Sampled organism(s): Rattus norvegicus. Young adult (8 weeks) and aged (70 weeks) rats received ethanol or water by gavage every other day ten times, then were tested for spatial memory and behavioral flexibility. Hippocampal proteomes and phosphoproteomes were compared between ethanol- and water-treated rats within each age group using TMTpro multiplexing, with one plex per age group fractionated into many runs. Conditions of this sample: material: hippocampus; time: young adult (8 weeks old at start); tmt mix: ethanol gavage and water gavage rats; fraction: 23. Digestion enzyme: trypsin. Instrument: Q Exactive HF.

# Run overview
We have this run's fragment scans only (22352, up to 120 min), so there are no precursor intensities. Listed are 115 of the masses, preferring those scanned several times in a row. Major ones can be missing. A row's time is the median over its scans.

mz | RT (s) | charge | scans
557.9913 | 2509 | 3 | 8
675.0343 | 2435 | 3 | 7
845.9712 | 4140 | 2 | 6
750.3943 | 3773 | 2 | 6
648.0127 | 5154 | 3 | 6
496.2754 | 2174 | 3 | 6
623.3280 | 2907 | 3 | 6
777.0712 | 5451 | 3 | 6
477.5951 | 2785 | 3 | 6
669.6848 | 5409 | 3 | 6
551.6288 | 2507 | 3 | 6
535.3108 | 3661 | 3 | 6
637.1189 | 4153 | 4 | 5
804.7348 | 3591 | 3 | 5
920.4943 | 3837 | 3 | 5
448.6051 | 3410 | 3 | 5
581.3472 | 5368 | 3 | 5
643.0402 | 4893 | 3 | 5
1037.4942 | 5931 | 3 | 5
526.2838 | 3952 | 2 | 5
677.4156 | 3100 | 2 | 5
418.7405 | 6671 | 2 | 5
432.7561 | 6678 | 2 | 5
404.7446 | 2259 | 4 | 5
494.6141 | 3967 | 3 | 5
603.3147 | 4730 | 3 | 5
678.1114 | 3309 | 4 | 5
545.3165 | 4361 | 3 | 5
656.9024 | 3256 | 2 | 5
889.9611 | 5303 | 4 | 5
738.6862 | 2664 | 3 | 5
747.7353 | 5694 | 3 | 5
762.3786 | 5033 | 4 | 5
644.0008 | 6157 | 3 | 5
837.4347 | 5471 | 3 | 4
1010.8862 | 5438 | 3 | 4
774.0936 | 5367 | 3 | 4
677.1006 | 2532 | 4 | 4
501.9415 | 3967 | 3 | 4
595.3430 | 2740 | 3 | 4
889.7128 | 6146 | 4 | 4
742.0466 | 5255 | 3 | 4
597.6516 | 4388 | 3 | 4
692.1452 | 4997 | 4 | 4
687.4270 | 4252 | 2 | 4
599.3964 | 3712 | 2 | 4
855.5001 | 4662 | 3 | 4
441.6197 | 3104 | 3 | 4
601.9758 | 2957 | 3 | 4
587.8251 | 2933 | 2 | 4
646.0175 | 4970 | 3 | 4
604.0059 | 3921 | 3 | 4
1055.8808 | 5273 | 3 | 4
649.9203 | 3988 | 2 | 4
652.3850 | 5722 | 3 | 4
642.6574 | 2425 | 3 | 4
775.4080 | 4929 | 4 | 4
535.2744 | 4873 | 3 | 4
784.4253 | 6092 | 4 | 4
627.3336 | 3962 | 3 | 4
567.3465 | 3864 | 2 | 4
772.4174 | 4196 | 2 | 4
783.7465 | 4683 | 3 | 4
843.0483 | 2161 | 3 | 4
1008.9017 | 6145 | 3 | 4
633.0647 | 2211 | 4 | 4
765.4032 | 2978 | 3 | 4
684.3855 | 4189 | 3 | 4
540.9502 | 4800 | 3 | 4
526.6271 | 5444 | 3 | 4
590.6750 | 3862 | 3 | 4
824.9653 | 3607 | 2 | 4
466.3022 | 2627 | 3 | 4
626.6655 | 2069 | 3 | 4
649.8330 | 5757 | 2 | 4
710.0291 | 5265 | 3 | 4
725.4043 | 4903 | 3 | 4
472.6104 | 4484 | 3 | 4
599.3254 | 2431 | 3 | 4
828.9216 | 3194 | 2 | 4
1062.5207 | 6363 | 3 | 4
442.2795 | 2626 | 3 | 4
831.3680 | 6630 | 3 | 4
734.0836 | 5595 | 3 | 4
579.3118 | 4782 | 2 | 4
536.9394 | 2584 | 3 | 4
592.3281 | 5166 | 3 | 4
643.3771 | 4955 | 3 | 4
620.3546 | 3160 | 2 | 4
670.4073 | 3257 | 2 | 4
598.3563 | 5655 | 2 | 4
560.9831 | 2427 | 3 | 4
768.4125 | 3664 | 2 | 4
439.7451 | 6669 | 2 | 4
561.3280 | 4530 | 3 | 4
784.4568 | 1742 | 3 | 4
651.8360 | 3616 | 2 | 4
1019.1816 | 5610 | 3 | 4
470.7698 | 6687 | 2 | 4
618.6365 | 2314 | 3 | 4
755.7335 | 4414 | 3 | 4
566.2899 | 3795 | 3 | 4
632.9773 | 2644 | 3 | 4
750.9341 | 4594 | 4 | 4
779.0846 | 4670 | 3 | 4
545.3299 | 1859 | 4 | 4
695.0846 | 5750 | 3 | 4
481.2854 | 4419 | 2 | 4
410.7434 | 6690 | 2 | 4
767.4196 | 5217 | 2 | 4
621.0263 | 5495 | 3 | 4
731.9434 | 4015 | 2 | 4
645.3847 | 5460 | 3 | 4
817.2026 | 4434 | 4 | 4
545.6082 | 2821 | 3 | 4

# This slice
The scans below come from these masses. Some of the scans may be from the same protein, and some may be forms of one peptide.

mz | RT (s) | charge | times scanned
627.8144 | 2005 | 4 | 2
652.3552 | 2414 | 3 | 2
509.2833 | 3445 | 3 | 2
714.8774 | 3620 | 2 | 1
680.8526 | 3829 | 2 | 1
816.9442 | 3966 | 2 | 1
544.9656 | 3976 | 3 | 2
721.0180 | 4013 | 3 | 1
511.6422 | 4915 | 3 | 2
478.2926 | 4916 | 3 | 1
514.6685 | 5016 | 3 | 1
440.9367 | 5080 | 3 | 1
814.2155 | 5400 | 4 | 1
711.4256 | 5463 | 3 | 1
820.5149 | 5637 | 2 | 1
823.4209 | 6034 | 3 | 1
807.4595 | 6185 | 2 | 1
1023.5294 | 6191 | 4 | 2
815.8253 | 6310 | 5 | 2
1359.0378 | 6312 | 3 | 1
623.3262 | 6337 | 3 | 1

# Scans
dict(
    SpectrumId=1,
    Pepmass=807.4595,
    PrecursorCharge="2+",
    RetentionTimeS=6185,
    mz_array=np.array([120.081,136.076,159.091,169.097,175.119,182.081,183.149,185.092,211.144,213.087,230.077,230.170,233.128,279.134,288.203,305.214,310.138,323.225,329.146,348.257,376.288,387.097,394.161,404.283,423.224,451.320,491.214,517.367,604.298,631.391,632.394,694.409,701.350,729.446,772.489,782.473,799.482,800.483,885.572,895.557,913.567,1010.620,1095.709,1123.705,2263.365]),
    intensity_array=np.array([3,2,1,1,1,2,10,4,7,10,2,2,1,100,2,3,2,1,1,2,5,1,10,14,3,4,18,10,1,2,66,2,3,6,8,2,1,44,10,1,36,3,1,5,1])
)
Annotation:
m/z 182.081: y1
m/z 279.134: y2
m/z 394.161: y3
m/z 491.214: y4
m/z 604.298: y5
m/z 701.350: y6
m/z 404.283: b1
m/z 517.367: b2
m/z 632.394: b3
m/z 729.446: b4
m/z 800.483: b5
m/z 913.567: b6
m/z 1010.620: b7
m/z 1123.705: b8
m/z 782.473: b5-H2O
m/z 895.557: b6-H2O
m/z 376.288: a1
m/z 772.489: a5
m/z 885.572: a6
m/z 1095.709: a8
m/z 169.097: internal PA
m/z 183.149: internal IP-CO
m/z 185.092: internal DP-CO
m/z 211.144: internal IP
m/z 213.087: internal DP
m/z 310.138: internal PDP
m/z 423.224: internal PIPD
m/z 136.076: imm Y
m/z 305.214: intact tag
Potential peptides:
- [+304.2071]-VLDPAIPIPDPY (confidence 99%)

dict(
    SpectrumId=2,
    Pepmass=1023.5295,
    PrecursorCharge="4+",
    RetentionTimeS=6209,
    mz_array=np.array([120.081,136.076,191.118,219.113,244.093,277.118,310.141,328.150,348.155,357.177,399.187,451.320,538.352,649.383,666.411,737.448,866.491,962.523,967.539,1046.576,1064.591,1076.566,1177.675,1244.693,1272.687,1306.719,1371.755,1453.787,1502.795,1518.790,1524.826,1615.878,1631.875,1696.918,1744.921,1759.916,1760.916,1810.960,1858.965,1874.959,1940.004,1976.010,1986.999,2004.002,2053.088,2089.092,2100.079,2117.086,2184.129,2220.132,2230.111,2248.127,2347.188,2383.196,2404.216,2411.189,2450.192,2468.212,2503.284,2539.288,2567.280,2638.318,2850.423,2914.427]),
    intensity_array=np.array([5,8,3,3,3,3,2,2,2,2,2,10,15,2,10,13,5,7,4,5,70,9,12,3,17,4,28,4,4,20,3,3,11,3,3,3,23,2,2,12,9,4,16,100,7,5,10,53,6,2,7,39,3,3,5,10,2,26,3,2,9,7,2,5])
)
Annotation:
m/z 451.320: y1
m/z 538.352: y2
m/z 666.411: y3
m/z 737.448: y4
m/z 866.491: y5
m/z 967.539: y6
m/z 1064.591: y7
m/z 1177.675: y8
m/z 1306.719: y9
m/z 1453.787: y10
m/z 1524.826: y11
m/z 962.523: b6
m/z 1076.566: b7
m/z 1272.687: b9
m/z 1371.755: b10
m/z 1518.790: b11
m/z 1631.875: b12
m/z 1760.916: b13
m/z 1874.959: b14
m/z 2004.002: b15
m/z 2117.086: b16
m/z 2248.127: b17
m/z 2411.189: b18
m/z 2468.212: b19
m/z 2567.280: b20
m/z 2638.318: b21
m/z 2914.427: b23
m/z 649.383: y3-NH3
m/z 1046.576: y7-H2O
m/z 1696.918: b13-CH4SO
m/z 1810.960: b14-CH4SO
m/z 1940.004: b15-CH4SO
m/z 2053.088: b16-CH4SO
m/z 2100.079: b16-NH3
m/z 2184.129: b17-CH4SO
m/z 2230.111: b17-H2O
m/z 2347.188: b18-CH4SO
m/z 2404.216: b19-CH4SO
m/z 2450.192: b19-H2O
m/z 2503.284: b20-CH4SO
m/z 2850.423: b23-CH4SO
m/z 1244.693: a9
m/z 1976.010: a15
m/z 2089.092: a16
m/z 2220.132: a17
m/z 2383.196: a18
m/z 2539.288: a20
m/z 191.118: internal AF-CO
m/z 219.113: internal AF
m/z 244.093: internal EN
m/z 277.118: internal FE
m/z 310.141: internal PTE-H2O
m/z 328.150: internal PTE
m/z 348.155: internal AFE
m/z 357.177: internal LEN
m/z 399.187: internal PTEA
m/z 120.081: imm F
m/z 136.076: imm Y
Potential peptides:
- [+304.2071]-SAIRDDNPVVM[+15.9949]LENELMYGVAFELPTEAQSK[+304.2071] (confidence 95%)
- [+304.2071]-SAIRDDNPVVMLENELM[+15.9949]YGVAFELPTEAQSK[+304.2071] (confidence 5%)
Localization is not certain.

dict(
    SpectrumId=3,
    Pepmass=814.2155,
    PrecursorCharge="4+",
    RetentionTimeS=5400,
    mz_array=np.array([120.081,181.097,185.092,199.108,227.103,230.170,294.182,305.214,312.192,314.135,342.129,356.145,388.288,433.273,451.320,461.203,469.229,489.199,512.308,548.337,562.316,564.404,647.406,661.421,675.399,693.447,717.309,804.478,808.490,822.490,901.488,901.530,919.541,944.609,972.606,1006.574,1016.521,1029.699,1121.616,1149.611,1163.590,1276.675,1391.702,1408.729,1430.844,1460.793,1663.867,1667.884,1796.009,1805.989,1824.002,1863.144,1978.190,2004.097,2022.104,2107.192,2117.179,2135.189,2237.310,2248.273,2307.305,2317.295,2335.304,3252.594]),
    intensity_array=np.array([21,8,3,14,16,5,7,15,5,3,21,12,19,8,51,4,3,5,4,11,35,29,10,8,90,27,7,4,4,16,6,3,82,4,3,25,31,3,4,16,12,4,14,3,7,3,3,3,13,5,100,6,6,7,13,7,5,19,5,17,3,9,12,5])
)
Annotation:
m/z 451.320: y1
m/z 564.404: y2
m/z 693.447: y3
m/z 822.490: y4
m/z 919.541: y5
m/z 1006.574: y6
m/z 1430.844: y10
m/z 1863.144: y11
m/z 433.273: b1
m/z 562.316: b2
m/z 675.399: b3
m/z 901.488: b5
m/z 1016.521: b6
m/z 1163.590: b7
m/z 1276.675: b8
m/z 1391.702: b9
m/z 1824.002: b10
m/z 2022.104: b12
m/z 2135.189: b13
m/z 2248.273: b14
m/z 2335.304: b15
m/z 804.478: y4-H2O
m/z 901.530: y5-H2O
m/z 1805.989: b10-H2O
m/z 2004.097: b12-H2O
m/z 2117.179: b13-H2O
m/z 2317.295: b15-H2O
m/z 647.406: a3
m/z 1796.009: a10
m/z 2107.192: a13
m/z 2307.305: a15
m/z 181.097: internal PT-H2O
m/z 185.092: internal SP
m/z 199.108: internal PT
m/z 227.103: internal PE
m/z 294.182: internal PTL-H2O
m/z 312.192: internal PTL
m/z 314.135: internal SPE
m/z 342.129: internal PED
m/z 356.145: internal PEE
m/z 469.229: internal EIPE
m/z 489.199: internal PEDF
m/z 512.308: internal PTLLS
m/z 548.337: internal DK[+304.2071]
m/z 661.421: internal LDK[+304.2071]
m/z 717.309: internal PEDFLD
m/z 808.490: internal FLDK[+304.2071]
m/z 120.081: imm F
m/z 305.214: intact tag
Potential peptides:
- [+304.2071]-QEIPEDFLDK[+304.2071]PTLLSPEELK[+304.2071] (confidence 99%)

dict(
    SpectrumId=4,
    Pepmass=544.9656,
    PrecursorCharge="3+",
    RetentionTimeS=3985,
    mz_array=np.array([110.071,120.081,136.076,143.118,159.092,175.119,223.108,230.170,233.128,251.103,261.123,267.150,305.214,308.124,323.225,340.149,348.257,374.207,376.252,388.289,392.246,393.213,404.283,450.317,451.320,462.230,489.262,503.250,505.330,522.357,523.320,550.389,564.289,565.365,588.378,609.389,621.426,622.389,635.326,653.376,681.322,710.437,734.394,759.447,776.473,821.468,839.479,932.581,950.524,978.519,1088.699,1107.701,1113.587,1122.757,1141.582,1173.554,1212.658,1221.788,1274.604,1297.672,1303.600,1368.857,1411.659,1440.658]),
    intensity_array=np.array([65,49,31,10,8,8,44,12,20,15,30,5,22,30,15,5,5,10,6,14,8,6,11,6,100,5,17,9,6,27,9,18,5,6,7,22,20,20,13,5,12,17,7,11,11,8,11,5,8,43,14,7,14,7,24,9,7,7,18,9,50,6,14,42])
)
Annotation:
m/z 451.320: y1
m/z 522.357: y2
m/z 609.389: y3
m/z 710.437: y4
m/z 839.479: y5
m/z 251.103: b2
m/z 308.124: b3
m/z 681.322: b6
m/z 505.330: y2-NH3
m/z 821.468: y5-H2O
m/z 223.108: a2
m/z 374.207: internal IPY
m/z 503.250: internal PYIE
m/z 136.076: imm Y
m/z 305.214: intact tag
Potential peptides:
- SYGIPYIETSAK[+304.2071] (confidence 99%)

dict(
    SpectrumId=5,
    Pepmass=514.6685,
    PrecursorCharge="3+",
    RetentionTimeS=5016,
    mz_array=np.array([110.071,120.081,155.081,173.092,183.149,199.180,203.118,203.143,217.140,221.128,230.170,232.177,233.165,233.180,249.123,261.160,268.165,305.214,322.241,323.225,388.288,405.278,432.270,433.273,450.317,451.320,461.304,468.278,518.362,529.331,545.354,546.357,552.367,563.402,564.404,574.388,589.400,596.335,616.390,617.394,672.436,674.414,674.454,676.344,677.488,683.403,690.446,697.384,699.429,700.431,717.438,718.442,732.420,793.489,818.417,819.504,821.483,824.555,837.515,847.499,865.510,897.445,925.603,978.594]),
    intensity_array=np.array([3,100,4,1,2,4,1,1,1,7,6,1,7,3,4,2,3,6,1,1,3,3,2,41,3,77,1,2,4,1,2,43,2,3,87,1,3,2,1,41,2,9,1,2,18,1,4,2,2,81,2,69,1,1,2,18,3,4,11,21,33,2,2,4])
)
Annotation:
m/z 451.320: y1
m/z 564.404: y2
m/z 677.488: y3
m/z 824.555: y4
m/z 925.603: y5
m/z 433.273: b1
m/z 546.357: b2
m/z 617.394: b3
m/z 718.442: b4
m/z 865.510: b5
m/z 978.594: b6
m/z 529.331: b2-NH3
m/z 700.431: b4-H2O
m/z 847.499: b5-H2O
m/z 405.278: a1
m/z 518.362: a2
m/z 589.400: a3
m/z 690.446: a4
m/z 837.515: a5
m/z 155.081: internal AT-H2O
m/z 173.092: internal AT
m/z 221.128: internal TF-CO
m/z 233.165: internal FI-CO
m/z 249.123: internal TF
m/z 261.160: internal FI
m/z 120.081: imm F
m/z 305.214: intact tag
Potential peptides:
- [+304.2071]-QLATFILK[+304.2071] (confidence 99%)

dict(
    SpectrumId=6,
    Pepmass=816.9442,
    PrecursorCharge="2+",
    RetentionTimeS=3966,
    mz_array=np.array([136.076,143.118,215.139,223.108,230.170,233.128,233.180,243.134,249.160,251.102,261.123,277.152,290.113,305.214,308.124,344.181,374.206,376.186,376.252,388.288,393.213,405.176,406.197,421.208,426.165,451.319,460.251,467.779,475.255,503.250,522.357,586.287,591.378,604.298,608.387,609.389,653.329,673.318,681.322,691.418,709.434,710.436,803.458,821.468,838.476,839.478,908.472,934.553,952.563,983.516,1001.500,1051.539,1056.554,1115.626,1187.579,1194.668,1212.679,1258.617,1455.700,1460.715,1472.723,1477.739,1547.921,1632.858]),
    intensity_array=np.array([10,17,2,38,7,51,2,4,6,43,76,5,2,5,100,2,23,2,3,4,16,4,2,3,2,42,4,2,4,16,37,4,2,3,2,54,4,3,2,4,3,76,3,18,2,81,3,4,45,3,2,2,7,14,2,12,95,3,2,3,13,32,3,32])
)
Same neutral mass as scan 4, in a different charge state and at about the same time. The peaks in common include that scan's b2, b3, b6, y1, y2, y3, y4 and y5.
Annotation:
m/z 451.319: y1
m/z 522.357: y2
m/z 609.389: y3
m/z 710.436: y4
m/z 839.478: y5
m/z 952.563: y6
m/z 1115.626: y7
m/z 1212.679: y8
m/z 251.102: b2
m/z 308.124: b3
m/z 421.208: b4
m/z 681.322: b6
m/z 591.378: y3-H2O
m/z 821.468: y5-H2O
m/z 934.553: y6-H2O
m/z 467.779: y6-H2O++
m/z 1194.668: y8-H2O
m/z 290.113: b3-H2O
m/z 223.108: a2
m/z 393.213: a4
m/z 653.329: a6
m/z 215.139: internal IE-CO
m/z 233.128: internal PY-CO
m/z 243.134: internal IE
m/z 261.123: internal PY
m/z 344.181: internal IET
m/z 374.206: internal IPY
m/z 406.197: internal YIE
m/z 503.250: internal PYIE
m/z 604.298: internal PYIET
m/z 136.076: imm Y
m/z 305.214: intact tag
Potential peptides:
- SYGIPYIETSAK[+304.2071] (confidence 99%)

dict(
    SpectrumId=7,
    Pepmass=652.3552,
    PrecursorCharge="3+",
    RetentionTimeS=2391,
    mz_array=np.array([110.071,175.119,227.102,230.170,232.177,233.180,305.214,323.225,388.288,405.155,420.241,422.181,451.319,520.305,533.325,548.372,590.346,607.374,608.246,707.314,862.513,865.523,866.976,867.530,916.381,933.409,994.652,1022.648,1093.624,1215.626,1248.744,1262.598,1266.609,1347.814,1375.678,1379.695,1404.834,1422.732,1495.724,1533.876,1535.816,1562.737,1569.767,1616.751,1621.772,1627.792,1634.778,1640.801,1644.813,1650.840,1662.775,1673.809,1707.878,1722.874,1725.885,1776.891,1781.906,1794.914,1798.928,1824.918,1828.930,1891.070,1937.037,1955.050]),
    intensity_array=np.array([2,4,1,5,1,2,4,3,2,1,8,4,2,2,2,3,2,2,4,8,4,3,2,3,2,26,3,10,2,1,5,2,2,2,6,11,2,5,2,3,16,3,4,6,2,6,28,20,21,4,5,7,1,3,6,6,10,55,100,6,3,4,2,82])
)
Annotation:
m/z 175.119: y1
m/z 422.181: y3
m/z 608.246: y5
m/z 707.314: y6
m/z 933.409: y8
m/z 1422.732: y10
m/z 1535.816: y11
m/z 420.241: b1
m/z 533.325: b2
m/z 590.346: b3
m/z 1022.648: b4
m/z 1248.744: b6
m/z 1347.814: b7
m/z 1404.834: b8
m/z 1533.876: b9
m/z 405.155: y3-NH3
m/z 916.381: y8-NH3
m/z 994.652: a4
m/z 1955.050: p
m/z 305.214: intact tag
Potential peptides:
- [+304.2071]-DLGK[+304.2071]PEVGEC[+57.0215]SR (confidence 99%)

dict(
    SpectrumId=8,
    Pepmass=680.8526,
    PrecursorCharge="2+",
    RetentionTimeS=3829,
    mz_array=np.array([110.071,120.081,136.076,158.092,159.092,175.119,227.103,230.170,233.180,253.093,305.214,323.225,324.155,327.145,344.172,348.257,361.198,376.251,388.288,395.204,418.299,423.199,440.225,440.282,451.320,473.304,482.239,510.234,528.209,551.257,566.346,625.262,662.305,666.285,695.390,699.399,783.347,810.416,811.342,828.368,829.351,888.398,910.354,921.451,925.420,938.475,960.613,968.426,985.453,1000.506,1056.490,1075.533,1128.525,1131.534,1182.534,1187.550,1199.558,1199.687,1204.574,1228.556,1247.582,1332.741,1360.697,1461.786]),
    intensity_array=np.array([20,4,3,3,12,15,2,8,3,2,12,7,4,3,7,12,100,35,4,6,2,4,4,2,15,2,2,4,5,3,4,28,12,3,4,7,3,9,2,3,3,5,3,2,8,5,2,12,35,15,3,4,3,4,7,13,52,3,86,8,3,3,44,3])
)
Annotation:
m/z 175.119: y1
m/z 361.198: y2
m/z 662.305: y4
m/z 888.398: y6
m/z 985.453: y7
m/z 376.251: b1
m/z 473.304: b2
m/z 699.399: b4
m/z 1000.506: b6
m/z 158.092: y1-NH3
m/z 344.172: y2-NH3
m/z 968.426: y7-NH3
m/z 348.257: a1
m/z 1360.697: p
m/z 324.155: internal PPE
m/z 510.234: internal PPEW
m/z 528.209: internal PEWD
m/z 625.262: internal PPEWD
m/z 811.342: internal PPEWDW
m/z 159.092: imm W
m/z 305.214: intact tag
Potential peptides:
- [+304.2071]-APPEWDWR (confidence 98%)

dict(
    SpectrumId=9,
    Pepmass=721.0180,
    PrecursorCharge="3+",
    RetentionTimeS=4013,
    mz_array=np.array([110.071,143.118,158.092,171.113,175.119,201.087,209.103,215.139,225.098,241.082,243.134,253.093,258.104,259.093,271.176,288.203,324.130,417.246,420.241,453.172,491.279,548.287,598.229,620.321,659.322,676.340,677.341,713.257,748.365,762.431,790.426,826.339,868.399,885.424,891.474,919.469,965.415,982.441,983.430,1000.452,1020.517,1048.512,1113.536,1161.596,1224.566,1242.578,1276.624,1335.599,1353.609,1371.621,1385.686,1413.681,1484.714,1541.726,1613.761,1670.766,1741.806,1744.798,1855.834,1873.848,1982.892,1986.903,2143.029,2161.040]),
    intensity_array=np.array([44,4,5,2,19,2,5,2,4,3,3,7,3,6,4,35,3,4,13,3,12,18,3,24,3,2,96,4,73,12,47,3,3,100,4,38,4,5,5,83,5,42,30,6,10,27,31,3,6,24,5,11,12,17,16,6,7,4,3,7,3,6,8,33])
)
Annotation:
m/z 175.119: y1
m/z 288.203: y2
m/z 417.246: y3
m/z 548.287: y4
m/z 748.365: y6
m/z 885.424: y7
m/z 1000.452: y8
m/z 1113.536: y9
m/z 1242.578: y10
m/z 1371.621: y11
m/z 1541.726: y13
m/z 1670.766: y14
m/z 1741.806: y15
m/z 420.241: b1
m/z 491.279: b2
m/z 620.321: b3
m/z 677.341: b4
m/z 790.426: b5
m/z 919.469: b6
m/z 1048.512: b7
m/z 1161.596: b8
m/z 1276.624: b9
m/z 1413.681: b10
m/z 1484.714: b11
m/z 1613.761: b12
m/z 1744.798: b13
m/z 1873.848: b14
m/z 158.092: y1-NH3
m/z 271.176: y2-NH3
m/z 868.399: y7-NH3
m/z 982.441: y8-H2O
m/z 983.430: y8-NH3
m/z 1224.566: y10-H2O
m/z 1353.609: y11-H2O
m/z 1855.834: b14-H2O
m/z 762.431: a5
m/z 891.474: a6
m/z 1020.517: a7
m/z 1385.686: a10
m/z 2161.040: p
m/z 143.118: internal GL-CO
m/z 171.113: internal GL
m/z 201.087: internal AE
m/z 209.103: internal HA
m/z 215.139: internal LE-CO
m/z 225.098: internal DH-CO
m/z 241.082: internal EE-H2O
m/z 243.134: internal LE
m/z 253.093: internal DH
m/z 259.093: internal EE
m/z 324.130: internal DHA
m/z 453.172: internal DHAE
m/z 110.071: imm H
Potential peptides:
- [+304.2071]-DAEGLEEIDHAEMELR (confidence 99%)

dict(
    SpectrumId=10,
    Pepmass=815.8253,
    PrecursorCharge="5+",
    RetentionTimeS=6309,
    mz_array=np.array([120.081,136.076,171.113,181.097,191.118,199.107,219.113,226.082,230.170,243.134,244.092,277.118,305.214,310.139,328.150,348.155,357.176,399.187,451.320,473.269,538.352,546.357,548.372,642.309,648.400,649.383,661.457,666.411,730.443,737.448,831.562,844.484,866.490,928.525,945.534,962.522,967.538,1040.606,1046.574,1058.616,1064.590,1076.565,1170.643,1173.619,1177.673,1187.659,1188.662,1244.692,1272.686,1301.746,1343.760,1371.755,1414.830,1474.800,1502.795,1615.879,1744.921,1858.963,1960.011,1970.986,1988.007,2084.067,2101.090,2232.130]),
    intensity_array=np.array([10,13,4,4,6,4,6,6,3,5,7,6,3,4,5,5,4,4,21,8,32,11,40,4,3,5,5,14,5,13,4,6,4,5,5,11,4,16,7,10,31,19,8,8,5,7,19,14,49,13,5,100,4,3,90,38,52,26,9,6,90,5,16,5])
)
Relative to scan 2, this peptide measures about 16.00 Da lighter. Recurring here: that scan's y1, y2, y3, y4, y5, y6, y7 and y8. Moved by the same mass: scan 2's b11 to 1502.795, b12 to 1615.879, b13 to 1744.921, b14 to 1858.963, b15 to 1988.007.
Annotation:
m/z 451.320: y1
m/z 538.352: y2
m/z 666.411: y3
m/z 737.448: y4
m/z 866.490: y5
m/z 967.538: y6
m/z 1064.590: y7
m/z 1177.673: y8
m/z 962.522: b6
m/z 1076.565: b7
m/z 1173.619: b8
m/z 1272.686: b9
m/z 1371.755: b10
m/z 1502.795: b11
m/z 1615.879: b12
m/z 1744.921: b13
m/z 1858.963: b14
m/z 1988.007: b15
m/z 2101.090: b16
m/z 2232.130: b17
m/z 648.400: y3-H2O
m/z 649.383: y3-NH3
m/z 1046.574: y7-H2O
m/z 1970.986: b15-NH3
m/z 2084.067: b16-NH3
m/z 548.372: a3
m/z 1244.692: a9
m/z 1343.760: a10
m/z 1474.800: a11
m/z 1960.011: a15
m/z 171.113: internal VA
m/z 181.097: internal PT-H2O
m/z 191.118: internal AF-CO
m/z 199.107: internal PT
m/z 219.113: internal AF
m/z 226.082: internal EN-H2O
m/z 243.134: internal LE
m/z 244.092: internal EN
m/z 277.118: internal FE
m/z 310.139: internal PTE-H2O
m/z 328.150: internal PTE
m/z 348.155: internal AFE
m/z 357.176: internal LEN
m/z 399.187: internal PTEA
m/z 120.081: imm F
m/z 136.076: imm Y
m/z 305.214: intact tag
Potential peptides:
- [+304.2071]-SAIRDDNPVVMLENELMYGVAFELPTEAQSK[+304.2071] (confidence 99%)

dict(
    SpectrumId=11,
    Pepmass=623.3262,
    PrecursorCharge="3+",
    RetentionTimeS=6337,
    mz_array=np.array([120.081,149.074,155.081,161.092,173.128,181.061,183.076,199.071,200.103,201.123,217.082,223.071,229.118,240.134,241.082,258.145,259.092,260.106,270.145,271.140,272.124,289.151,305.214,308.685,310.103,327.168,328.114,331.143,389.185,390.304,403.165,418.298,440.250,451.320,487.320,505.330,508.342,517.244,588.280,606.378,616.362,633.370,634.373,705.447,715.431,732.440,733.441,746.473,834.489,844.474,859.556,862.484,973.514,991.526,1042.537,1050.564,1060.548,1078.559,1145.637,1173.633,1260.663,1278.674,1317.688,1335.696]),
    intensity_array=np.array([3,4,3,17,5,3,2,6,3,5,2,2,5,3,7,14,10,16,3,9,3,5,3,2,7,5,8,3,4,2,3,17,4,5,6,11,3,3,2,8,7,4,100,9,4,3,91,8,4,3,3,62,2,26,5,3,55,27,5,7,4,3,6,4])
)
Annotation:
m/z 161.092: y2
m/z 289.151: y3
m/z 418.298: b1
m/z 505.330: b2
m/z 634.373: b3
m/z 733.441: b4
m/z 862.484: b5
m/z 991.526: b6
m/z 1078.559: b7
m/z 1278.674: b9
m/z 1335.696: b10
m/z 271.140: y3-H2O
m/z 272.124: y3-NH3
m/z 403.165: y4-NH3
m/z 487.320: b2-H2O
m/z 616.362: b3-H2O
m/z 715.431: b4-H2O
m/z 844.474: b5-H2O
m/z 973.514: b6-H2O
m/z 1060.548: b7-H2O
m/z 1173.633: b8-H2O
m/z 1260.663: b9-H2O
m/z 1317.688: b10-H2O
m/z 390.304: a1
m/z 606.378: a3
m/z 705.447: a4
m/z 834.489: a5
m/z 1050.564: a7
m/z 173.128: internal SI-CO
m/z 199.071: internal SE-H2O
m/z 200.103: internal QA
m/z 201.123: internal SI
m/z 217.082: internal SE
m/z 229.118: internal EV
m/z 240.134: internal ISG-H2O
m/z 241.082: internal EE-H2O
m/z 258.145: internal ISG
m/z 259.092: internal EE
m/z 260.106: internal MQ
m/z 331.143: internal MQA
m/z 389.185: internal SGLM
m/z 305.214: intact tag
Potential peptides:
- [+304.2071]-LSEVEESISGLMQAA (confidence 99%)

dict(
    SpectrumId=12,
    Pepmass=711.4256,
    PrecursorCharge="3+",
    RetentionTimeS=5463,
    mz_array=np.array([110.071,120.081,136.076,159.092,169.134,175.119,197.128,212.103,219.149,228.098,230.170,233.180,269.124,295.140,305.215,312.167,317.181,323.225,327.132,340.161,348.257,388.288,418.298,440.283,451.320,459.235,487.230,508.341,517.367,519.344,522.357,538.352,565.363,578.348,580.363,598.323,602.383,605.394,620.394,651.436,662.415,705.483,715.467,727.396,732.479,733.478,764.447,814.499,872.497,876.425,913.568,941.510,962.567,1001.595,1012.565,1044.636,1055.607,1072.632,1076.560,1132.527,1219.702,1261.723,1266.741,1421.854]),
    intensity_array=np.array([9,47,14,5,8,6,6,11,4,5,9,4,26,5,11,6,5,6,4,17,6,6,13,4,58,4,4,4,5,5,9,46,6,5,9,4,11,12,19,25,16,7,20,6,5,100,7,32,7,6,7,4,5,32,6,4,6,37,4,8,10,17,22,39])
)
Annotation:
m/z 451.320: y1
m/z 538.352: y2
m/z 651.436: y3
m/z 814.499: y4
m/z 913.568: y5
m/z 418.298: b1
m/z 519.344: b2
m/z 620.394: b3
m/z 733.478: b4
m/z 1001.595: b7
m/z 1072.632: b8
m/z 1219.702: b9
m/z 602.383: b3-H2O
m/z 715.467: b4-H2O
m/z 1055.607: b8-NH3
m/z 705.483: a4
m/z 1044.636: a8
m/z 212.103: internal PN
m/z 269.124: internal PNG
m/z 340.161: internal PNGA
m/z 487.230: internal PNGAF
m/z 120.081: imm F
m/z 136.076: imm Y
m/z 305.215: intact tag
Potential peptides:
- [+304.2071]-LTTIPNGAFVYLSK[+304.2071] (confidence 99%)

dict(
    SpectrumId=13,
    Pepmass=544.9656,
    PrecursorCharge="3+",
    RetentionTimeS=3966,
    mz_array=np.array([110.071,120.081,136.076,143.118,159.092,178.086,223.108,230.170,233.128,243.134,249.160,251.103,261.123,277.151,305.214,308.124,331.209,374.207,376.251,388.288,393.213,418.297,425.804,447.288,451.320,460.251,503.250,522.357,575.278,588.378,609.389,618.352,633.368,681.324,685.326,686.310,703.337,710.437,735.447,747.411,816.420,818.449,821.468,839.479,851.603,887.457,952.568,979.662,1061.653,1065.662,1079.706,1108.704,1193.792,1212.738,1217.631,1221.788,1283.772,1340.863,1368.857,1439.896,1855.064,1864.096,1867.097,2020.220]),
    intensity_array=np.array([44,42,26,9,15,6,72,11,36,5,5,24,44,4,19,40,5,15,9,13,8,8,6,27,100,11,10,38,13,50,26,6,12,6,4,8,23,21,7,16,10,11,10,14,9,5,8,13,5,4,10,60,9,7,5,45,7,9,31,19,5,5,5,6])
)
The same precursor as scan 4 and at about the same time. Shared peaks include scan 4's b2, b3, b6, y1, y2, y3, y4 and y5.
Annotation:
m/z 451.320: y1
m/z 522.357: y2
m/z 609.389: y3
m/z 710.437: y4
m/z 839.479: y5
m/z 952.568: y6
m/z 251.103: b2
m/z 308.124: b3
m/z 681.324: b6
m/z 821.468: y5-H2O
m/z 223.108: a2
m/z 374.207: internal IPY
m/z 503.250: internal PYIE
m/z 136.076: imm Y
m/z 305.214: intact tag
Potential peptides:
- SYGIPYIETSAK[+304.2071] (confidence 99%)

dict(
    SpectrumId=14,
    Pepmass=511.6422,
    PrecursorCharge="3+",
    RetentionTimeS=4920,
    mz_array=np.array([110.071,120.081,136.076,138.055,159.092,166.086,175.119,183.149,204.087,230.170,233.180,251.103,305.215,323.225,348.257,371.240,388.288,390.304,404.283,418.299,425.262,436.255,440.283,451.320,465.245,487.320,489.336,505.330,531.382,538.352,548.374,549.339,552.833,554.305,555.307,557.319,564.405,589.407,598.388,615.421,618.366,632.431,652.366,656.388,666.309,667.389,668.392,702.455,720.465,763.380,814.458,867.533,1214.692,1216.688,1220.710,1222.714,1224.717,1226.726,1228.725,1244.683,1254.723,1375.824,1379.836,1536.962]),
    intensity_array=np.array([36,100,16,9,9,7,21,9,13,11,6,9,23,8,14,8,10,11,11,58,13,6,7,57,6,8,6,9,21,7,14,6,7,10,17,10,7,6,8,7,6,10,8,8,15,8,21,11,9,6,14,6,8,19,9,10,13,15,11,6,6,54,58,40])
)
Annotation:
m/z 175.119: y1
m/z 425.262: y3
m/z 554.305: y4
m/z 667.389: y5
m/z 814.458: y6
m/z 418.299: b1
m/z 531.382: b2
m/z 632.431: b3
m/z 390.304: a1
m/z 110.071: imm H
m/z 120.081: imm F
m/z 305.215: intact tag
Potential peptides:
- [+304.2071]-LITSFLELHR (confidence 99%)

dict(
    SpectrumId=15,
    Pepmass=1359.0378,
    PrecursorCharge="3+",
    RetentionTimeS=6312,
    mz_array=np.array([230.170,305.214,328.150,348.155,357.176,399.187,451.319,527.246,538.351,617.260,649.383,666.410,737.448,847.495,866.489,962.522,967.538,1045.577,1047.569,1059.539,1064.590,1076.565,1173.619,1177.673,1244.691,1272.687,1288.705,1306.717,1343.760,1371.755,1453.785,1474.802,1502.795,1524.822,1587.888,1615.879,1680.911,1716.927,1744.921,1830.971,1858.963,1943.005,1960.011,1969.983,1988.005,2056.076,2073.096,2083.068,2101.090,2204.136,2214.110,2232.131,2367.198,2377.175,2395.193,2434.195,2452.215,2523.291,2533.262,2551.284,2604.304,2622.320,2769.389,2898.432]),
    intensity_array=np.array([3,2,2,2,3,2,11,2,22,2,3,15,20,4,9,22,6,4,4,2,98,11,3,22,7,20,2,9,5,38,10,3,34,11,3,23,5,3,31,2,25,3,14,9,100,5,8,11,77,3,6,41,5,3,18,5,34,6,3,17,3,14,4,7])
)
The same neutral mass as scan 10, at another charge and at about the same time. Shared peaks include scan 10's y1, y2, y3, y4, y5, y6, y7 and y8.
Annotation:
m/z 451.319: y1
m/z 538.351: y2
m/z 666.410: y3
m/z 737.448: y4
m/z 866.489: y5
m/z 967.538: y6
m/z 1064.590: y7
m/z 1177.673: y8
m/z 1306.717: y9
m/z 1453.785: y10
m/z 1524.822: y11
m/z 1680.911: y13
m/z 847.495: b5
m/z 962.522: b6
m/z 1076.565: b7
m/z 1173.619: b8
m/z 1272.687: b9
m/z 1371.755: b10
m/z 1502.795: b11
m/z 1615.879: b12
m/z 1744.921: b13
m/z 1858.963: b14
m/z 1988.005: b15
m/z 2101.090: b16
m/z 2232.131: b17
m/z 2395.193: b18
m/z 2452.215: b19
m/z 2551.284: b20
m/z 2622.320: b21
m/z 2769.389: b22
m/z 2898.432: b23
m/z 649.383: y3-NH3
m/z 1047.569: y7-NH3
m/z 1288.705: y9-H2O
m/z 1059.539: b7-NH3
m/z 1969.983: b15-H2O
m/z 2083.068: b16-H2O
m/z 2214.110: b17-H2O
m/z 2377.175: b18-H2O
m/z 2434.195: b19-H2O
m/z 2533.262: b20-H2O
m/z 2604.304: b21-H2O
m/z 1244.691: a9
m/z 1343.760: a10
m/z 1474.802: a11
m/z 1587.888: a12
m/z 1716.927: a13
m/z 1830.971: a14
m/z 1960.011: a15
m/z 2073.096: a16
m/z 2204.136: a17
m/z 2367.198: a18
m/z 2523.291: a20
m/z 328.150: internal PTE
m/z 348.155: internal AFE
m/z 357.176: internal LEN
m/z 399.187: internal PTEA
m/z 527.246: internal PTEAQ
m/z 305.214: intact tag
Potential peptides:
- [+304.2071]-SAIRDDNPVVMLENELMYGVAFELPTEAQSK[+304.2071] (confidence 99%)

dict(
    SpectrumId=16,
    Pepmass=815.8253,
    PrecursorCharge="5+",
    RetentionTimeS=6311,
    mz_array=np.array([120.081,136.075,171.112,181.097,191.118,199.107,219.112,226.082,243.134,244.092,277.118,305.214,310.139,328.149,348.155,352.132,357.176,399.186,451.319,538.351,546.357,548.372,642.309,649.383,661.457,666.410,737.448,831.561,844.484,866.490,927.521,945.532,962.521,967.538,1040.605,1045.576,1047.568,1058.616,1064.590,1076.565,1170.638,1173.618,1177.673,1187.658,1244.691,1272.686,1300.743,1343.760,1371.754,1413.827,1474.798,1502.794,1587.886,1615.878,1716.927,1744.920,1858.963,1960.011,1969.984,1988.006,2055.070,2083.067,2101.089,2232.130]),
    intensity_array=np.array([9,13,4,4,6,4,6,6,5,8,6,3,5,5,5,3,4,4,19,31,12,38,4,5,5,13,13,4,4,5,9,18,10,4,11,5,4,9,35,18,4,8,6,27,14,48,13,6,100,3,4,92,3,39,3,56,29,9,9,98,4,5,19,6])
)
The same precursor as scan 10 and at about the same time. Shared peaks include scan 10's y1, y2, y3, y4, y5, y6, y7 and y8.
Annotation:
m/z 451.319: y1
m/z 538.351: y2
m/z 666.410: y3
m/z 737.448: y4
m/z 866.490: y5
m/z 967.538: y6
m/z 1064.590: y7
m/z 1177.673: y8
m/z 962.521: b6
m/z 1076.565: b7
m/z 1173.618: b8
m/z 1272.686: b9
m/z 1371.754: b10
m/z 1502.794: b11
m/z 1615.878: b12
m/z 1744.920: b13
m/z 1858.963: b14
m/z 1988.006: b15
m/z 2101.089: b16
m/z 2232.130: b17
m/z 649.383: y3-NH3
m/z 1047.568: y7-NH3
m/z 1969.984: b15-H2O
m/z 2083.067: b16-H2O
m/z 548.372: a3
m/z 1244.691: a9
m/z 1343.760: a10
m/z 1474.798: a11
m/z 1587.886: a12
m/z 1716.927: a13
m/z 1960.011: a15
m/z 171.112: internal VA
m/z 181.097: internal PT-H2O
m/z 191.118: internal AF-CO
m/z 199.107: internal PT
m/z 219.112: internal AF
m/z 226.082: internal EN-H2O
m/z 243.134: internal LE
m/z 244.092: internal EN
m/z 277.118: internal FE
m/z 310.139: internal PTE-H2O
m/z 328.149: internal PTE
m/z 348.155: internal AFE
m/z 352.132: internal MYG
m/z 357.176: internal LEN
m/z 399.186: internal PTEA
m/z 120.081: imm F
m/z 136.075: imm Y
m/z 305.214: intact tag
Potential peptides:
- [+304.2071]-SAIRDDNPVVMLENELMYGVAFELPTEAQSK[+304.2071] (confidence 99%)

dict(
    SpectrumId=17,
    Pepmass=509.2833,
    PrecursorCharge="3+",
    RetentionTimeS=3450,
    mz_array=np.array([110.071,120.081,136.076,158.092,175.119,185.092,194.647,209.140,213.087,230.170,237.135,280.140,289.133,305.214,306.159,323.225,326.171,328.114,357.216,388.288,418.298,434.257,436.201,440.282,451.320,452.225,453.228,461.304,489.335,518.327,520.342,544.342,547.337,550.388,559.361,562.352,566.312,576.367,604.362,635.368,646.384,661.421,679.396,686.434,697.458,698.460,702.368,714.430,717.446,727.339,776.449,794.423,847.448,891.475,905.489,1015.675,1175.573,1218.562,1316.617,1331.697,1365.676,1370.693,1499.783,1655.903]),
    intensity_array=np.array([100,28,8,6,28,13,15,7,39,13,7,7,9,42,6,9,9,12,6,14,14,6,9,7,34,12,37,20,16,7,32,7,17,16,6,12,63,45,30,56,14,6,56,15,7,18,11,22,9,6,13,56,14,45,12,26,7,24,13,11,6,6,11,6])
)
Annotation:
m/z 175.119: y1
m/z 306.159: y2
m/z 453.228: y3
m/z 566.312: y4
m/z 679.396: y5
m/z 794.423: y6
m/z 891.475: y7
m/z 520.342: b2
m/z 635.368: b3
m/z 847.448: b5
m/z 158.092: y1-NH3
m/z 289.133: y2-NH3
m/z 436.201: y3-NH3
m/z 326.171: internal PDI
m/z 328.114: internal DPD
m/z 120.081: imm F
m/z 305.214: intact tag
Potential peptides:
- SK[+304.2071]DPDILFMR (confidence 99%)

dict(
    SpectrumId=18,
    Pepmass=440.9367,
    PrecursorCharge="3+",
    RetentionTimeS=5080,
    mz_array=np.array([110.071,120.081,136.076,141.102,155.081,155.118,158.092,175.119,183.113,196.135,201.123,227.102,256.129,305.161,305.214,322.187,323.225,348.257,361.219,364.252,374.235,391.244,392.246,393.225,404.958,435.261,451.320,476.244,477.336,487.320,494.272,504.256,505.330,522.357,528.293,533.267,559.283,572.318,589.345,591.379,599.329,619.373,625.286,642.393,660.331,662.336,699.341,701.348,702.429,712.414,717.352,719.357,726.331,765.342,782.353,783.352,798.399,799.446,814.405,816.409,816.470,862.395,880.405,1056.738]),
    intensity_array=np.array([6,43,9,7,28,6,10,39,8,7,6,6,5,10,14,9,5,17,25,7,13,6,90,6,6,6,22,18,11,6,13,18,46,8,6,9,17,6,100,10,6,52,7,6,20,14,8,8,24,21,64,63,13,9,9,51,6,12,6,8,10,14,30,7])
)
Annotation:
m/z 175.119: y1
m/z 322.187: y2
m/z 393.225: y3
m/z 589.345: y5
m/z 702.429: y6
m/z 816.470: y7
m/z 392.246: b1
m/z 505.330: b2
m/z 619.373: b3
m/z 158.092: y1-NH3
m/z 305.161: y2-NH3
m/z 572.318: y5-NH3
m/z 799.446: y7-NH3
m/z 487.320: b2-H2O
m/z 364.252: a1
m/z 477.336: a2
m/z 591.379: a3
m/z 435.261: p-NH3+++
m/z 155.081: internal T[-18.0106]A
m/z 120.081: imm F
m/z 305.214: intact tag
Potential peptides:
- [+304.2071]-SLNILT[-18.0106]AFR (confidence 35%)
- other (confidence 65%)

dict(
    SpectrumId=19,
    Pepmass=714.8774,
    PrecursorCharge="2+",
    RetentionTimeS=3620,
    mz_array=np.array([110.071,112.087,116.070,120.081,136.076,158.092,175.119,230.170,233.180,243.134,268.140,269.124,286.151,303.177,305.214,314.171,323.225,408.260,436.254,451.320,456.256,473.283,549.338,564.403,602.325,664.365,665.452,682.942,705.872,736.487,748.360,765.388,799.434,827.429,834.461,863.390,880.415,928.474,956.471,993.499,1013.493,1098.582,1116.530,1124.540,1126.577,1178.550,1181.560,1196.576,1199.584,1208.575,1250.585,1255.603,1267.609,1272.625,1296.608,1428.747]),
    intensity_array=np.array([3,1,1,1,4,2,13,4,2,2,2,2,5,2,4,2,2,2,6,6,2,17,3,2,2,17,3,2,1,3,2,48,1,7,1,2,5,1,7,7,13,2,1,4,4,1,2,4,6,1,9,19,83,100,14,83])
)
Annotation:
m/z 175.119: y1
m/z 303.177: y2
m/z 473.283: y4
m/z 602.325: y5
m/z 765.388: y6
m/z 880.415: y7
m/z 993.499: y8
m/z 436.254: b1
m/z 549.338: b2
m/z 664.365: b3
m/z 827.429: b4
m/z 956.471: b5
m/z 1013.493: b6
m/z 1126.577: b7
m/z 158.092: y1-NH3
m/z 286.151: y2-NH3
m/z 456.256: y4-NH3
m/z 748.360: y6-NH3
m/z 863.390: y7-NH3
m/z 408.260: a1
m/z 799.434: a4
m/z 928.474: a5
m/z 1098.582: a7
m/z 705.872: p-H2O++
m/z 1428.747: p
m/z 112.087: imm R-NH3
m/z 136.076: imm Y
m/z 305.214: intact tag
Potential peptides:
- [+304.2071]-MLDYEGLQR (confidence 99%)

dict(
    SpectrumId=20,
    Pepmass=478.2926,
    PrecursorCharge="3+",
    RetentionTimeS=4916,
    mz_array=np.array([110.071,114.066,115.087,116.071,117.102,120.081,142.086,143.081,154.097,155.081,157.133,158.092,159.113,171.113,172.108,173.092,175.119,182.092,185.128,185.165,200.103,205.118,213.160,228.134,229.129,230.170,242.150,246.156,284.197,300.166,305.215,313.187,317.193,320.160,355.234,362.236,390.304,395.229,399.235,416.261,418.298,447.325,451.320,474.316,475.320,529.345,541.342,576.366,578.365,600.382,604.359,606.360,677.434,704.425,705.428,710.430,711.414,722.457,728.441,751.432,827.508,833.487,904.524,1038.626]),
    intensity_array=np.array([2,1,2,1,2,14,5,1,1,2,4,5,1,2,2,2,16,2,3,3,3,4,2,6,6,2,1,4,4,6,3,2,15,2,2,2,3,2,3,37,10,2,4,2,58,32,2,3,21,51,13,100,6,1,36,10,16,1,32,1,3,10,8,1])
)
Annotation:
m/z 175.119: y1
m/z 246.156: y2
m/z 317.193: y3
m/z 416.261: y4
m/z 529.345: y5
m/z 600.382: y6
m/z 728.441: y7
m/z 827.508: y8
m/z 418.298: b1
m/z 475.320: b2
m/z 606.360: b3
m/z 705.428: b4
m/z 833.487: b5
m/z 904.524: b6
m/z 158.092: y1-NH3
m/z 229.129: y2-NH3
m/z 300.166: y3-NH3
m/z 399.235: y4-NH3
m/z 711.414: y7-NH3
m/z 390.304: a1
m/z 447.325: a2
m/z 578.365: a3
m/z 677.434: a4
m/z 115.087: internal AA-CO
m/z 143.081: internal AA
m/z 157.133: internal AI-CO
m/z 171.113: internal VA
m/z 172.108: internal QA-CO
m/z 185.128: internal AI
m/z 185.165: internal IV-CO
m/z 200.103: internal QA
m/z 213.160: internal IV
m/z 228.134: internal VQ
m/z 242.150: internal VAA
m/z 284.197: internal AIV
m/z 313.187: internal QAI
m/z 355.234: internal AIVA
m/z 305.215: intact tag
Potential peptides:
- [+304.2071]-LGMVQAIVAAR (confidence 99%)

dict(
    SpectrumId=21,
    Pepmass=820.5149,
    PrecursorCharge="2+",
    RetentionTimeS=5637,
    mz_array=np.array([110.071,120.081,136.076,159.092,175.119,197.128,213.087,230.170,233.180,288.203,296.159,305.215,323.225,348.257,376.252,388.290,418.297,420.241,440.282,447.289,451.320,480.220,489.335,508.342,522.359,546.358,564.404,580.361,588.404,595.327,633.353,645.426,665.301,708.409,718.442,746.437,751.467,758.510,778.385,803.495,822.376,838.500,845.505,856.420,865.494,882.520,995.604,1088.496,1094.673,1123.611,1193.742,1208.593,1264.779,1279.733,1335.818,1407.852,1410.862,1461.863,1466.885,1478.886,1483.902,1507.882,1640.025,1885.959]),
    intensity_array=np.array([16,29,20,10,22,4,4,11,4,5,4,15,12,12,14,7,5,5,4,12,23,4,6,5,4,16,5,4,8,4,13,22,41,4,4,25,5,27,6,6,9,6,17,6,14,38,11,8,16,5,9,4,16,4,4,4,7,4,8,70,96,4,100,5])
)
Annotation:
m/z 175.119: y1
m/z 288.203: y2
m/z 882.520: y7
m/z 995.604: y8
m/z 1094.673: y9
m/z 1193.742: y10
m/z 1264.779: y11
m/z 376.252: b1
m/z 447.289: b2
m/z 546.358: b3
m/z 645.426: b4
m/z 758.510: b5
m/z 865.494: y7-NH3
m/z 348.257: a1
m/z 1640.025: p
m/z 296.159: internal PPT
m/z 595.327: internal PPTWI
m/z 708.409: internal PPTWIL
m/z 159.092: imm W
m/z 305.215: intact tag
Potential peptides:
- [+304.2071]-AAVVIPPTWILR (confidence 99%)

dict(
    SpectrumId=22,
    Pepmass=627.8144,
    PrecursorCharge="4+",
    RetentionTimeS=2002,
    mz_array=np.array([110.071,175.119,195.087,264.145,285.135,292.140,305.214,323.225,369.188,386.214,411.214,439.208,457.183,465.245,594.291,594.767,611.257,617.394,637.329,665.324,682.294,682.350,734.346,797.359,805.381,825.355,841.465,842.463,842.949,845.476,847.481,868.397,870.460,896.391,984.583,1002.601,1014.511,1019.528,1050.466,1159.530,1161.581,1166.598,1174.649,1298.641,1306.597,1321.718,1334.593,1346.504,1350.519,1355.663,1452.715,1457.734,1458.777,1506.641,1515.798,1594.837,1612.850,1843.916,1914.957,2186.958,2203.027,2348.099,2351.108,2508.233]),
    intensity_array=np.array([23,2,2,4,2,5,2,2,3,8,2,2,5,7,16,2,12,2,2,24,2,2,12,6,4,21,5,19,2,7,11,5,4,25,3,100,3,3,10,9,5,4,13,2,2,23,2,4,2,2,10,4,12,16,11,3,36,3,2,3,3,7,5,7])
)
Annotation:
m/z 175.119: y1
m/z 386.214: y4
m/z 1002.601: y7
m/z 1174.649: y9
m/z 1321.718: y10
m/z 1458.777: y11
m/z 1515.798: y12
m/z 1612.850: y13
m/z 1843.916: y15
m/z 1914.957: y16
m/z 465.245: b1
m/z 594.291: b2
m/z 665.324: b3
m/z 825.355: b4
m/z 896.391: b5
m/z 1050.466: b7
m/z 1334.593: b9
m/z 1506.641: b11
m/z 369.188: y4-NH3
m/z 984.583: y7-H2O
m/z 1594.837: y13-H2O
m/z 637.329: a3
m/z 797.359: a4
m/z 868.397: a5
m/z 1306.597: a9
m/z 2508.233: p
m/z 195.087: internal GH
m/z 285.135: internal HF
m/z 292.140: internal PGH
m/z 439.208: internal PGHF
m/z 457.183: internal HFGD
m/z 611.257: internal PGHFGD
m/z 617.394: internal PSK[+304.2071]
m/z 110.071: imm H
m/z 305.214: intact tag
Potential peptides:
- [+304.2071]-C[+57.0215]EAC[+57.0215]APGHFGDPSK[+304.2071]PGGR (confidence 99%)

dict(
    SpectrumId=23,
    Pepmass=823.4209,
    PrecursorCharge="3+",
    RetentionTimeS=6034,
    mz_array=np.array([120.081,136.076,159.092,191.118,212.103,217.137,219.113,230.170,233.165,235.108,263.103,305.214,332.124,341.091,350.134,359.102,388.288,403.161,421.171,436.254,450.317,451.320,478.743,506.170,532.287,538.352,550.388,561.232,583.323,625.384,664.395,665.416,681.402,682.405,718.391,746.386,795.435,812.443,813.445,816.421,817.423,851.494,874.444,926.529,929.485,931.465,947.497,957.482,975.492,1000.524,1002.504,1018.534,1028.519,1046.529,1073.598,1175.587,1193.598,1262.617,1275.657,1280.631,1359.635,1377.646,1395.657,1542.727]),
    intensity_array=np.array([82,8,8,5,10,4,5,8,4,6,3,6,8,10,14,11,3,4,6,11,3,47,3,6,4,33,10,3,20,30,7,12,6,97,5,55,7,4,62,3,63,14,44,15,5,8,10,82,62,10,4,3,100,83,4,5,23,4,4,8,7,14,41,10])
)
Annotation:
m/z 451.320: y1
m/z 538.352: y2
m/z 625.384: y3
m/z 682.405: y4
m/z 813.445: y5
m/z 926.529: y6
m/z 1073.598: y7
m/z 1275.657: y9
m/z 436.254: b1
m/z 583.323: b2
m/z 746.386: b3
m/z 817.423: b4
m/z 874.444: b5
m/z 975.492: b6
m/z 1046.529: b7
m/z 1193.598: b8
m/z 1280.631: b9
m/z 1395.657: b10
m/z 1542.727: b11
m/z 664.395: y4-H2O
m/z 795.435: y5-H2O
m/z 957.482: b6-H2O
m/z 1028.519: b7-H2O
m/z 1175.587: b8-H2O
m/z 1262.617: b9-H2O
m/z 1377.646: b10-H2O
m/z 718.391: a3
m/z 947.497: a6
m/z 1018.534: a7
m/z 191.118: internal AF-CO
m/z 219.113: internal AF
m/z 235.108: internal YA
m/z 263.103: internal DF
m/z 332.124: internal FSD-H2O
m/z 350.134: internal FSD
m/z 421.171: internal AFSD
m/z 120.081: imm F
m/z 136.076: imm Y
m/z 305.214: intact tag
Potential peptides:
- [+304.2071]-MFYAGTAFSDFLMGSSK[+304.2071] (confidence 99%)

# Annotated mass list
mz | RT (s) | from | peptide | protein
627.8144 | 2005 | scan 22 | [+304.2071]-C[+57.0215]EAC[+57.0215]APGHFGDPSK[+304.2071]PGGR | Lamb2
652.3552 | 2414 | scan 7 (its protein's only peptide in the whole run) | [+304.2071]-DLGK[+304.2071]PEVGEC[+57.0215]SR | Cit (rests on one peptide)
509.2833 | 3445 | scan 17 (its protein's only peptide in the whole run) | SK[+304.2071]DPDILFMR | Rasa1 (rests on one peptide)
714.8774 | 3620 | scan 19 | [+304.2071]-MLDYEGLQR | Galc
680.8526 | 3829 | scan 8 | [+304.2071]-APPEWDWR | Ctsf
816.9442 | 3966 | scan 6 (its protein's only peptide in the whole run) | SYGIPYIETSAK[+304.2071] | Hras (rests on one peptide)
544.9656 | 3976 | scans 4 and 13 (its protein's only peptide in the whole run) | SYGIPYIETSAK[+304.2071] | Hras (rests on one peptide)
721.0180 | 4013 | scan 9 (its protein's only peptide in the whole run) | [+304.2071]-DAEGLEEIDHAEMELR | Atp2b4 (rests on one peptide)
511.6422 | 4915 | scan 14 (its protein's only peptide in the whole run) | [+304.2071]-LITSFLELHR | Cybc1 (rests on one peptide)
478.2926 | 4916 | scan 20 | [+304.2071]-LGMVQAIVAAR | Lamb2
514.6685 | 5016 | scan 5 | [+304.2071]-QLATFILK[+304.2071] | Galc
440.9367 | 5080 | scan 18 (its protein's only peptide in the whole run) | [+304.2071]-SLNILT[-18.0106]AFR (only a guess) | Erp29, if the peptide is right (rests on one peptide)
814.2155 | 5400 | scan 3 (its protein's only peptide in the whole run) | [+304.2071]-QEIPEDFLDK[+304.2071]PTLLSPEELK[+304.2071] | Rnf146 (rests on one peptide)
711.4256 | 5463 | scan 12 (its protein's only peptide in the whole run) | [+304.2071]-LTTIPNGAFVYLSK[+304.2071] | Lrrc4c (rests on one peptide)
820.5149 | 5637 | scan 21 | [+304.2071]-AAVVIPPTWILR | Dgkz
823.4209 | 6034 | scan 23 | [+304.2071]-MFYAGTAFSDFLMGSSK[+304.2071] | Dgkz
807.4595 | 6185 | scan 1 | [+304.2071]-VLDPAIPIPDPY | Lamb2
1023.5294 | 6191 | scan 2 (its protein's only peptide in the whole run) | [+304.2071]-SAIRDDNPVVM[+15.9949]LENELMYGVAFELPTEAQSK[+304.2071] (site uncertain) | Pdhb (rests on one peptide)
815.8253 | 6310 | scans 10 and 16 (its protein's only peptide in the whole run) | [+304.2071]-SAIRDDNPVVMLENELMYGVAFELPTEAQSK[+304.2071] | Pdhb (rests on one peptide)
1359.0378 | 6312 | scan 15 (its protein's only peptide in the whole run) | [+304.2071]-SAIRDDNPVVMLENELMYGVAFELPTEAQSK[+304.2071] | Pdhb (rests on one peptide)
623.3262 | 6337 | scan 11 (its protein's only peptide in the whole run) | [+304.2071]-LSEVEESISGLMQAA | COMM domain-containing protein 1 (A6JQ61) (rests on one peptide)

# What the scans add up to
- Scans 1, 20 and 22: 3 peptides of Laminin subunit beta-2 (Lamb2, P15800). These scans cover residues 224-235, 968-985 and 1241-1251 of its 1801 residues.
- Scans 5 and 19: 2 peptides of Galactocerebrosidase (Galc, G3V6H1). These scans cover residues 212-220 and 407-414 of its 694 residues.
- Scans 21 and 23: 2 peptides of Diacylglycerol kinase zeta (Dgkz, O08560). These scans cover residues 237-248 and 483-499 of its 929 residues.